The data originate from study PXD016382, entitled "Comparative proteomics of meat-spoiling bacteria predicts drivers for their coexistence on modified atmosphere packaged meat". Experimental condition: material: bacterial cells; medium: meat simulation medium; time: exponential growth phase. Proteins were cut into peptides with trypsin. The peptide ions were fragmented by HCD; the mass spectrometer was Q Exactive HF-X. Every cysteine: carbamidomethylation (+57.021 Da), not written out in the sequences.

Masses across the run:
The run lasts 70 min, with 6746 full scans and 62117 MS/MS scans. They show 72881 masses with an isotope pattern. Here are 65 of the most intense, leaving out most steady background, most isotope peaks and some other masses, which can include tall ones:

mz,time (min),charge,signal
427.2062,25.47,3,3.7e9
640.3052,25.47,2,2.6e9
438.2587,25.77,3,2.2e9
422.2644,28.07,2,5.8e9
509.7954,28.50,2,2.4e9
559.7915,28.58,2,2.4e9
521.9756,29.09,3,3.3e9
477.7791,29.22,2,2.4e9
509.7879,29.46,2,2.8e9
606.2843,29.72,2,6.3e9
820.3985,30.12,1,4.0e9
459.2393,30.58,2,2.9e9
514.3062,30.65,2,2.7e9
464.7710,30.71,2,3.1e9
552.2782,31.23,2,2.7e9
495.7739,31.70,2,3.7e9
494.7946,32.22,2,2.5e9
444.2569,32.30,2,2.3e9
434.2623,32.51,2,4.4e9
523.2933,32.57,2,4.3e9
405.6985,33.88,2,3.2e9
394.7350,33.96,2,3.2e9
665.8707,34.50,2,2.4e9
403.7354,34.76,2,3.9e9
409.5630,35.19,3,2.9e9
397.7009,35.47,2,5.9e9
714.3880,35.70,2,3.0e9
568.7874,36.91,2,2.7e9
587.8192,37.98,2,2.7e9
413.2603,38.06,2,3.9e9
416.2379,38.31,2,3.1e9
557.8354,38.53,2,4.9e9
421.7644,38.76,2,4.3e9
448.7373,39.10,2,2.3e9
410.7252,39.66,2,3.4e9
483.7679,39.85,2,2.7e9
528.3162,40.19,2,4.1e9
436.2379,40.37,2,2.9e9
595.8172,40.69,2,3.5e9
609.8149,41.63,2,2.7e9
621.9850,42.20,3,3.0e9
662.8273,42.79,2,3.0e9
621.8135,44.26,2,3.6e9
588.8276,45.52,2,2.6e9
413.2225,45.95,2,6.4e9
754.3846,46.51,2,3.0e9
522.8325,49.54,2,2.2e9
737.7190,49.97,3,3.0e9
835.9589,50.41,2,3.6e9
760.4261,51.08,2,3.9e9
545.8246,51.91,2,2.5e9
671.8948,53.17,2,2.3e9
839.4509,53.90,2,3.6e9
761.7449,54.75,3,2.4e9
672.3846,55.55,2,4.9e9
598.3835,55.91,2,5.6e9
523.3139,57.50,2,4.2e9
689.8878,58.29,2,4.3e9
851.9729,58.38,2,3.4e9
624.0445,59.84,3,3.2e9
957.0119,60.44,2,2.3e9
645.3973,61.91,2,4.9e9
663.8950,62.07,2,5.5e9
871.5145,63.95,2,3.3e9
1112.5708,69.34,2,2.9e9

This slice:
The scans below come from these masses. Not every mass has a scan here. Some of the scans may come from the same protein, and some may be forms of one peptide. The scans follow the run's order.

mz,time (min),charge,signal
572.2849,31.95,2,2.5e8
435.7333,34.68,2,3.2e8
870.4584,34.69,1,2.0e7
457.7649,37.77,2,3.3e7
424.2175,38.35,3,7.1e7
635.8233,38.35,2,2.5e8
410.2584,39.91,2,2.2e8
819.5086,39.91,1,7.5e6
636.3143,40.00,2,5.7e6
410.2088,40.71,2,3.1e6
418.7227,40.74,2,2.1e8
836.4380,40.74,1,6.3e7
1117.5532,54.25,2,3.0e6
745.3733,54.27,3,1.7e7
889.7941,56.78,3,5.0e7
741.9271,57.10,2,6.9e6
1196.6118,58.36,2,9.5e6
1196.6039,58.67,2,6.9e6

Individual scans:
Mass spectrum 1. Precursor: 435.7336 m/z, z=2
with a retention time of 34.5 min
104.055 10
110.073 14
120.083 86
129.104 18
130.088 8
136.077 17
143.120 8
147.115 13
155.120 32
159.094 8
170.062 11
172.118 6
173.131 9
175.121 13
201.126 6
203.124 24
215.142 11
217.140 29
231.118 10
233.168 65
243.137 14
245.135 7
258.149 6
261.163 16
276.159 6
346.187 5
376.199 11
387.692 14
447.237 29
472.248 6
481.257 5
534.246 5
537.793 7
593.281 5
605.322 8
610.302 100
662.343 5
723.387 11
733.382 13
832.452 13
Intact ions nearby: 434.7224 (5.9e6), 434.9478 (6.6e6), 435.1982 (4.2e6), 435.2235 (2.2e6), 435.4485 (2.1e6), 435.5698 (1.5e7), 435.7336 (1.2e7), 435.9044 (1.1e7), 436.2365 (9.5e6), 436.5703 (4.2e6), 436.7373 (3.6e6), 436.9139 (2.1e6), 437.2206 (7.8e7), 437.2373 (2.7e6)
Best candidate: FLYASNR - 95%
Protein: Lactonase family protein (MX635_10075, A0AAW8RBE3)
Ions assigned:
610.302,y5+
120.083,Imm-F
233.168,a2+
447.237,y4+
136.077,Imm-Y
261.163,b2+
175.121,y1+
376.199,y3+
723.387,y6+
593.281,y5-NH3+
Likely also present: VMIEVAKEEEK, charge 3, m/z 435.57; its peaks: y1+ 147.115, b2+ 231.118, y2+ 276.159, y4+ 534.246, y5+ 662.343, y6+ 733.382, y7+ 832.452

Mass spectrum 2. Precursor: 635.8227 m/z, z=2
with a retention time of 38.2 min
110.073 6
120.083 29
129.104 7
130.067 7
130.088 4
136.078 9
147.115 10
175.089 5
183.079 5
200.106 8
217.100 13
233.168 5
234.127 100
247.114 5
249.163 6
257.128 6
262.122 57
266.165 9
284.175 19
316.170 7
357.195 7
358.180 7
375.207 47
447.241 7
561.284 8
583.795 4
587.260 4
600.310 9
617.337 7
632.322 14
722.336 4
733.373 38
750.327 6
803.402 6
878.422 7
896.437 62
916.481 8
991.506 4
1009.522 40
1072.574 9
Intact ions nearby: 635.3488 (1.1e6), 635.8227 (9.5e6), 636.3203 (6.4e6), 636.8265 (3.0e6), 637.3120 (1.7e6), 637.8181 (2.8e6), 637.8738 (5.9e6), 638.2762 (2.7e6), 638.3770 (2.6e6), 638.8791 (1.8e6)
Best candidate: NFLYTANYHK - 99%
Protein: Lactonase family protein (MX635_10075, A0AAW8RBE3)
Ions assigned:
234.127,a2+
896.437,y7+
262.122,b2+
375.207,b3+
1009.522,y8+
733.373,y6+
120.083,Imm-F
284.175,y2+
632.322,y5+
147.115,y1+
136.078,Imm-Y
266.165,y2-H2O+
561.284,y4+
357.195,b3-H2O+
129.104,y1-H2O+
358.180,b3-NH3+
878.422,y7-H2O+
447.241,y3+
110.073,Imm-H
130.088,y1-NH3+
991.506,y8-H2O+

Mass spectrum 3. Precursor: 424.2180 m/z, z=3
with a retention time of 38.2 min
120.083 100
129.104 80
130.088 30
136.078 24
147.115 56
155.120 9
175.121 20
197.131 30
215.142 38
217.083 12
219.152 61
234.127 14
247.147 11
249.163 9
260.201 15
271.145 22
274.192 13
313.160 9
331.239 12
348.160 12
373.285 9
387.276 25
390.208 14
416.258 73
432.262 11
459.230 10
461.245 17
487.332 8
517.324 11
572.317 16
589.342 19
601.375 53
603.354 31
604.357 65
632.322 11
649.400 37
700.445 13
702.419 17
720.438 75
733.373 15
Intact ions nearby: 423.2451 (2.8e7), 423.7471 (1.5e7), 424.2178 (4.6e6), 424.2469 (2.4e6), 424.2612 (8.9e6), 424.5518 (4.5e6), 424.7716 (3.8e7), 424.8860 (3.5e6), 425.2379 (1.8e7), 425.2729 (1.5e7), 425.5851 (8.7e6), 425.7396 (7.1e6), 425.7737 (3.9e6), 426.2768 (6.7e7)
Same neutral mass as scan 2, at another charge and at about the same time. Recurring here: that scan's y1+, y5+ and y6+.
Best candidate: NFLYTANYHK - 90%
Protein: Lactonase family protein (MX635_10075, A0AAW8RBE3)
Ions assigned:
120.083,Imm-F
147.115,y1+
130.088,y1-NH3+
136.078,Imm-Y
733.373,y6+
234.127,a2+
632.322,y5+

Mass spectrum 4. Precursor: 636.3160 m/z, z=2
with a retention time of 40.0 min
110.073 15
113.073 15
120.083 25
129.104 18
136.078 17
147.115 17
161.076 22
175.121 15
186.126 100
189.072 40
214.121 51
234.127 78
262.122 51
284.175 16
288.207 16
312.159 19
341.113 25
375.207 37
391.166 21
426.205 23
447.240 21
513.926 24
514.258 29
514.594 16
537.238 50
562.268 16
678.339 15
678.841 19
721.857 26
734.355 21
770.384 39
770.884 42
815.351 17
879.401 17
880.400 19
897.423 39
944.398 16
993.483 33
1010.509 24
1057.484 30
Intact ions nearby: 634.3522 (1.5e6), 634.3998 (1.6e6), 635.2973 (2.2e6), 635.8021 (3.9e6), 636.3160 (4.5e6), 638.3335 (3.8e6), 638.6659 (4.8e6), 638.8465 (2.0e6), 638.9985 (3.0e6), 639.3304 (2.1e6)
Against scan 2, this peptide measures about 0.99 Da heavier. Shared peaks include that scan's b2+, b3+, y1+, y2+ and y3+. Moved by the same mass: that scan's y4+ to 562.268, y6+ to 734.355, y7+ to 897.423, y8+ to 1010.509.
Best candidate: NFLYTAN[Deamidated]YHK - 99%
Protein: Lactonase family protein (MX635_10075, A0AAW8RBE3)
Ions assigned:
234.127,a2+
262.122,b2+
897.423,y7+
375.207,b3+
993.483,y8-NH3+
120.083,Imm-F
1010.509,y8+
734.355,y6+
447.240,y3+
880.400,y7-NH3+
129.104,y1-H2O+
136.078,Imm-Y
147.115,y1+
284.175,y2+
562.268,y4+
110.073,Imm-H

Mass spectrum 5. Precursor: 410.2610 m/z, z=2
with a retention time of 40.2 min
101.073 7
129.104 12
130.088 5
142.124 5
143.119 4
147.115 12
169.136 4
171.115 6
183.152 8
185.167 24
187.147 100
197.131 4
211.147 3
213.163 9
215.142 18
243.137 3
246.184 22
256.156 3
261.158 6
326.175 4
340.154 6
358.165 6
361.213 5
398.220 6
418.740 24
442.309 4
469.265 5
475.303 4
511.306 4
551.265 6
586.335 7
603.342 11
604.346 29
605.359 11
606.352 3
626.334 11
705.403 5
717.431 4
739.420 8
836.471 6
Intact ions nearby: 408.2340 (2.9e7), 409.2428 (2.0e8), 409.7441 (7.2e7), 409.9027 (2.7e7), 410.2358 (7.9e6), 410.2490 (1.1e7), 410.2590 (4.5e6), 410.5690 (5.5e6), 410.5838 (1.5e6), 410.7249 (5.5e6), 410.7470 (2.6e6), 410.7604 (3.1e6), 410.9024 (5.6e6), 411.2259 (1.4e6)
Best candidate: TLYPVVK - 90%
Protein: Lactonase family protein (MX635_10075, A0AAW8RBE3)
Ions assigned:
187.147,a2+
246.184,y2+
215.142,b2+
129.104,y1-H2O+
147.115,y1+
130.088,y1-NH3+
197.131,b2-H2O+
442.309,y4+

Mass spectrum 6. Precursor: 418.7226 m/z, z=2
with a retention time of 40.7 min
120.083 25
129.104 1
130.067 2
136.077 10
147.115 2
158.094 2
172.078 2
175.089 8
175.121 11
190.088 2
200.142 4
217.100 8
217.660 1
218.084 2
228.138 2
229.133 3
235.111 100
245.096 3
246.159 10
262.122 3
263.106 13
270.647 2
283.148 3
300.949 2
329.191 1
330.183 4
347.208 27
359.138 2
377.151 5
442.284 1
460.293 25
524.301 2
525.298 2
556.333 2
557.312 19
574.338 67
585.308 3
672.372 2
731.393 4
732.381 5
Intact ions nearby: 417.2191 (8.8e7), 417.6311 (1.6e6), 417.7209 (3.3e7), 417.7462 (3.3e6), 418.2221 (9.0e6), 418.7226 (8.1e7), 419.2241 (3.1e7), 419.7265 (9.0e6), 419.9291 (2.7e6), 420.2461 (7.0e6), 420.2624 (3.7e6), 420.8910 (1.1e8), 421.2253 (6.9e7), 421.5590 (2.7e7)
Best candidate: DFNLTAR - 99%
Protein: Lactonase family protein (MX635_10075, A0AAW8RBE3)
Ions assigned:
235.111,a2+
574.338,y5+
347.208,y3+
460.293,y4+
120.083,Imm-F
557.312,y5-NH3+
263.106,b2+
175.121,y1+
246.159,y2+
377.151,b3+
200.142,int. NL-CO
330.183,y3-NH3+
262.122,int. FN
229.133,y2-NH3+
245.096,b2-H2O+
228.138,int. NL
158.094,y1-NH3+
556.333,y5-H2O+
359.138,b3-H2O+
442.284,y4-H2O+

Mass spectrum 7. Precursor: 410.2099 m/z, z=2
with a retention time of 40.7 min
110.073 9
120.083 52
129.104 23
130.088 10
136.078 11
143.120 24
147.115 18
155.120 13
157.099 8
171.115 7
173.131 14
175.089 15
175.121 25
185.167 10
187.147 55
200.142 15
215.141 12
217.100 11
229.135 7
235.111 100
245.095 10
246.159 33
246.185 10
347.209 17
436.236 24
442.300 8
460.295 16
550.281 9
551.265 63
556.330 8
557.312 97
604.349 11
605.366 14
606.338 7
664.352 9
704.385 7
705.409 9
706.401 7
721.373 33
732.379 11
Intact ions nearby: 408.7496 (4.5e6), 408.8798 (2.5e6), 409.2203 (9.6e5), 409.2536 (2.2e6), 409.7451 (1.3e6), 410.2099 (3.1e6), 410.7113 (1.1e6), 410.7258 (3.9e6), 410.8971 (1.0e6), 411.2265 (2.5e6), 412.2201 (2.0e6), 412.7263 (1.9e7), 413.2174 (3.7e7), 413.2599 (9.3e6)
Against scan 6, this peptide measures about 17.03 Da lighter. Shared peaks include that scan's y1+, y2+, y3+ and y4+. Shifted by that mass: scan 6's y5+ to 557.312.
Best candidate: DFN[Ammonia-loss]LTAR - 75%
Protein: Lactonase family protein (MX635_10075, A0AAW8RBE3), if the peptide is right
Ions assigned:
235.111,a2+
557.312,y5+
187.147,int. LT-CO
120.083,Imm-F
246.159,y2+
175.121,y1+
347.209,y3+
460.295,y4+
215.141,int. LT
245.095,b2-H2O+
704.385,y6+
229.135,y2-NH3+

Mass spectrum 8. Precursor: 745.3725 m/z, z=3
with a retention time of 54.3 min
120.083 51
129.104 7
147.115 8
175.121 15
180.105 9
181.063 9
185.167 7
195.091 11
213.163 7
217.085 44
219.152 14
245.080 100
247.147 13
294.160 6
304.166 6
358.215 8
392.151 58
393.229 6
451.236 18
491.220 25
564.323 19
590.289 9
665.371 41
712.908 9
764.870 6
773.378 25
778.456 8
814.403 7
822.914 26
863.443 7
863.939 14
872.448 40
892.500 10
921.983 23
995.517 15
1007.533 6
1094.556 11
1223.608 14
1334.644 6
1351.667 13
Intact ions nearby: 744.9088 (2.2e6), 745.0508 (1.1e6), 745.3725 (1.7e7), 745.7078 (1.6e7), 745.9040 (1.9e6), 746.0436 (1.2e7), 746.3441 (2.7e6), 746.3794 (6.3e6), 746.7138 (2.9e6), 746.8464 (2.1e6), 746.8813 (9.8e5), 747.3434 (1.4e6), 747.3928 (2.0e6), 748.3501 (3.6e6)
Best candidate: DEFVVVGHQESDNLTLFER - 99%
Protein: Lactonase family protein (MX635_10075, A0AAW8RBE3)
Ions assigned:
245.080,b2+
392.151,b3+
120.083,Imm-F
217.085,a2+
665.371,y5+
872.448,y15++
822.914,y14++
491.220,b4+
773.378,y13++
921.983,y16++
564.323,y4+
451.236,y3+
995.517,y17++
175.121,y1+
219.152,int. FV-CO
1223.608,y10+
863.939,y15-NH3++
1351.667,y11+
247.147,int. FV
1094.556,y9+
195.091,int. GH
892.500,y7+
590.289,b5+
778.456,y6+
814.403,y14-NH3++
863.443,y15-H2O++
1007.533,y8+
294.160,int. VGH
393.229,int. VVGH
764.870,y13-NH3++
304.166,y2+
1334.644,y11-NH3+

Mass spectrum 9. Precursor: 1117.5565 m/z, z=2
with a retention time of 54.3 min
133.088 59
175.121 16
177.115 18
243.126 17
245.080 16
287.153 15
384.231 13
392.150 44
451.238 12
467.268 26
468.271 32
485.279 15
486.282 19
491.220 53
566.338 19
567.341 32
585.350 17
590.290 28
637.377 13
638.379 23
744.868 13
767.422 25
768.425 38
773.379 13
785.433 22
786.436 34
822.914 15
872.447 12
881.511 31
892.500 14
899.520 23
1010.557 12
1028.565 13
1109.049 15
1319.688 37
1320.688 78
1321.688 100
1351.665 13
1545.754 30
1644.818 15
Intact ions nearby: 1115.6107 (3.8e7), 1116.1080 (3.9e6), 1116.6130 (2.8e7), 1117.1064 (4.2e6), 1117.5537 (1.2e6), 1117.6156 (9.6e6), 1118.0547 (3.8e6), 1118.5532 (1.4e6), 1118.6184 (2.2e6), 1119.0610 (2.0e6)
The same neutral mass as scan 8, in a different charge state and at about the same time. Recurring here: scan 8's b5+, y1+, y3+, y7+, y11+, y13++, y14++ and y15++.
Best candidate: DEFVVVGHQESDNLTLFER - 99%
Protein: Lactonase family protein (MX635_10075, A0AAW8RBE3)
Ions assigned:
491.220,b4+
392.150,b3+
1545.754,y13+
590.290,b5+
245.080,b2+
175.121,y1+
822.914,y14++
1109.049,parent-NH3++
1644.818,y14+
892.500,y7+
1351.665,y11+
744.868,y12++
773.379,y13++
451.238,y3+
872.447,y15++

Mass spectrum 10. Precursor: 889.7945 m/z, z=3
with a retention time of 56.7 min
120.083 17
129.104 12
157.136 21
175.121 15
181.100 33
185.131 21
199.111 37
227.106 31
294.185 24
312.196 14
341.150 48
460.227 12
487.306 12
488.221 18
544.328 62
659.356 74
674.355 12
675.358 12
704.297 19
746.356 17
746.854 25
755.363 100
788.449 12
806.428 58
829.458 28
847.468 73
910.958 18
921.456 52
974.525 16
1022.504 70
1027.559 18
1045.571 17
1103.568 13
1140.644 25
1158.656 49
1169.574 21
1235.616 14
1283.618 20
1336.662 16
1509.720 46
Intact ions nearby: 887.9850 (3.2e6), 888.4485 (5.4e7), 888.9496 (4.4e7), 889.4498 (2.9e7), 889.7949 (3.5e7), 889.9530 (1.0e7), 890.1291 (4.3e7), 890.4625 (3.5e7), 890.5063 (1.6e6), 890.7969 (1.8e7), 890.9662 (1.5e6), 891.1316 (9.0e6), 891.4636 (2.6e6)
Best candidate: FKELETVPTIPENFTDFN[Deamidated]GGAAIR - 99%
Protein: Lactonase family protein (MX635_10075, A0AAW8RBE3)
Ions assigned:
755.363,y14++
659.356,y7+
847.468,b7+
1022.504,y10+
544.328,y6+
806.428,y8+
921.456,y9+
1158.656,b10+
341.150,int. PEN
1509.720,y14+
199.111,int. PT
181.100,int. PT-H2O
227.106,int. PE
829.458,b7-H2O+
746.854,y14-NH3++
1140.644,b10-H2O+
294.185,int. PTI-H2O
157.136,int. AI-CO
185.131,int. AI
1169.574,y11+
1283.618,y12+
704.297,int. PENFTD
488.221,int. PENF
910.958,y17++
1027.559,b9-H2O+
120.083,Imm-F
746.356,y14-H2O++
1045.571,b9+
175.121,y1+
312.196,int. PTI
487.306,y5+

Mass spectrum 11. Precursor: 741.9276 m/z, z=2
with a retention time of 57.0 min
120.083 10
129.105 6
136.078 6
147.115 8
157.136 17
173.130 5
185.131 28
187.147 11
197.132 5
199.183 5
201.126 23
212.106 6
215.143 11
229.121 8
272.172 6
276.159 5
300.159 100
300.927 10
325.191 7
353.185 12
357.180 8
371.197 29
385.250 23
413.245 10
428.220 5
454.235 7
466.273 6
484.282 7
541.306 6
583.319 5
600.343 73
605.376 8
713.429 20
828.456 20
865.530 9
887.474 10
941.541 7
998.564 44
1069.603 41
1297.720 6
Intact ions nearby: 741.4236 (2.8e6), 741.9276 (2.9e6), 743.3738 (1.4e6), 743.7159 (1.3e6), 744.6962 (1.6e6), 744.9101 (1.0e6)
Best candidate: QIQLISTEGQIPR - 90%
Protein: Lactonase family protein (MX635_10075, A0AAW8RBE3)
Ions assigned:
385.250,y3+
353.185,b3-NH3+
887.474,y8+
466.273,b4-NH3+
272.172,y2+

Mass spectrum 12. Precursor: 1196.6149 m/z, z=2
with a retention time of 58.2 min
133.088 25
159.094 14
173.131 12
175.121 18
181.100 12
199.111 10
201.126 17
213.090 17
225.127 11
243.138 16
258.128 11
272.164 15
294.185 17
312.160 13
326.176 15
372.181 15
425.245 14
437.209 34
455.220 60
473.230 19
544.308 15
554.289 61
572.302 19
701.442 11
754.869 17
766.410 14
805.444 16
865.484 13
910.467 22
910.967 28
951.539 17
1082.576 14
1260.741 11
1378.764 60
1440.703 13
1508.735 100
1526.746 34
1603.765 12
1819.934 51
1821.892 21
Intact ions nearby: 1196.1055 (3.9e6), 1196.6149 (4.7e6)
Best candidate: ELETVPTIPENFTDFNGGAAIR picked at isotope +1 - 90%
Protein: Lactonase family protein (MX635_10075, A0AAW8RBE3)
Ions assigned:
1508.735,y14+
554.289,b5-H2O+
455.220,b4-H2O+
1819.934,y17+
910.967,y17++ 13C
910.467,y17++
572.302,b5+
473.230,b4+
175.121,y1+
201.126,int. TV
754.869,y14++
805.444,y8+
243.138,b2+
372.181,b3+
544.308,a5+
865.484,b8-H2O+
173.131,int. TV-CO
181.100,int. PT-H2O
225.127,b2-H2O+
199.111,int. PT

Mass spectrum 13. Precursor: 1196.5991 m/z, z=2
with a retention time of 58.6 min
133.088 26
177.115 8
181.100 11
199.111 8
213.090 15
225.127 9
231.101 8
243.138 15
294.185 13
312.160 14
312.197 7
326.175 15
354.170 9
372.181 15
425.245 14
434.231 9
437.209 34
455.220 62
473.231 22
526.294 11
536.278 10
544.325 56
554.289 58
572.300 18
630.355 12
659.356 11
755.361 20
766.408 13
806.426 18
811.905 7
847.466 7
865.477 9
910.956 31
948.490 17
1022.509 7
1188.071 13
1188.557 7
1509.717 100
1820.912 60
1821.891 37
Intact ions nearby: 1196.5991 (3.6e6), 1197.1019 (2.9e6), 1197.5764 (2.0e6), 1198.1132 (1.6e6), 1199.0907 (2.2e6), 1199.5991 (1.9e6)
Against scan 10, the neutral mass is about 275.18 Da lighter. Shared peaks include that scan's y6+, y7+, y8+, y10+, y14+, y14++ and y17++. Moved by the same mass: that scan's b7+ to 572.300 (b5+ here).
Best candidate: ELETVPTIPENFTDFN[Deamidated]GGAAIR - 90%
Protein: Lactonase family protein (MX635_10075, A0AAW8RBE3)
Ions assigned:
1509.717,y14+
455.220,b4-H2O+
1820.912,y17+
554.289,b5-H2O+
544.325,y6+
910.956,y17++
473.231,b4+
755.361,y14++
806.426,y8+
572.300,b5+
372.181,b3+
243.138,b2+
213.090,int. ET-H2O
294.185,int. PTI-H2O
659.356,y7+
181.100,int. PT-H2O
865.477,b8-H2O+
225.127,b2-H2O+
354.170,b3-H2O+
199.111,int. PT
231.101,int. ET
1022.509,y10+
811.905,y15++
312.197,int. PTI

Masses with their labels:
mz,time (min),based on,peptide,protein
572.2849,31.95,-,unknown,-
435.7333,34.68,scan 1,FLYASNR,Lactonase family protein (A0AAW8RBE3)
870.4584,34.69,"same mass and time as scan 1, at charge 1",FLYASNR,Lactonase family protein (A0AAW8RBE3)
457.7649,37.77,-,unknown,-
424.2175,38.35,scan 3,NFLYTANYHK,Lactonase family protein (A0AAW8RBE3)
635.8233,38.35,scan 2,NFLYTANYHK,Lactonase family protein (A0AAW8RBE3)
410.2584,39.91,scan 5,TLYPVVK,Lactonase family protein (A0AAW8RBE3)
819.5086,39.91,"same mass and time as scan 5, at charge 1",TLYPVVK,Lactonase family protein (A0AAW8RBE3)
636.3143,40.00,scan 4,NFLYTAN[Deamidated]YHK,Lactonase family protein (A0AAW8RBE3)
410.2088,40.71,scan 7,DFN[Ammonia-loss]LTAR (uncertain),"Lactonase family protein (A0AAW8RBE3), if the peptide is right"
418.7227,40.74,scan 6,DFNLTAR,Lactonase family protein (A0AAW8RBE3)
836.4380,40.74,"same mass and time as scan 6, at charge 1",DFNLTAR,Lactonase family protein (A0AAW8RBE3)
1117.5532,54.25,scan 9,DEFVVVGHQESDNLTLFER,Lactonase family protein (A0AAW8RBE3)
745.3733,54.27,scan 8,DEFVVVGHQESDNLTLFER,Lactonase family protein (A0AAW8RBE3)
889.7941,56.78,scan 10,FKELETVPTIPENFTDFN[Deamidated]GGAAIR,Lactonase family protein (A0AAW8RBE3)
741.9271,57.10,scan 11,QIQLISTEGQIPR,Lactonase family protein (A0AAW8RBE3)
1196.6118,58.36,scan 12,ELETVPTIPENFTDFNGGAAIR picked at isotope +1,Lactonase family protein (A0AAW8RBE3)
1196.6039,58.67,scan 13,ELETVPTIPENFTDFN[Deamidated]GGAAIR,Lactonase family protein (A0AAW8RBE3)

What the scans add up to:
- Scans 1, 2, 3, 4, 5, 6, 8, 9, 10, 11, 12 and 13: 8 peptides of Lactonase family protein (MX635_10075, A0AAW8RBE3). These scans cover residues 53-59, 100-109, 226-249, 256-262 and 281-319 of its 343 residues. Scan 7 may belong here too.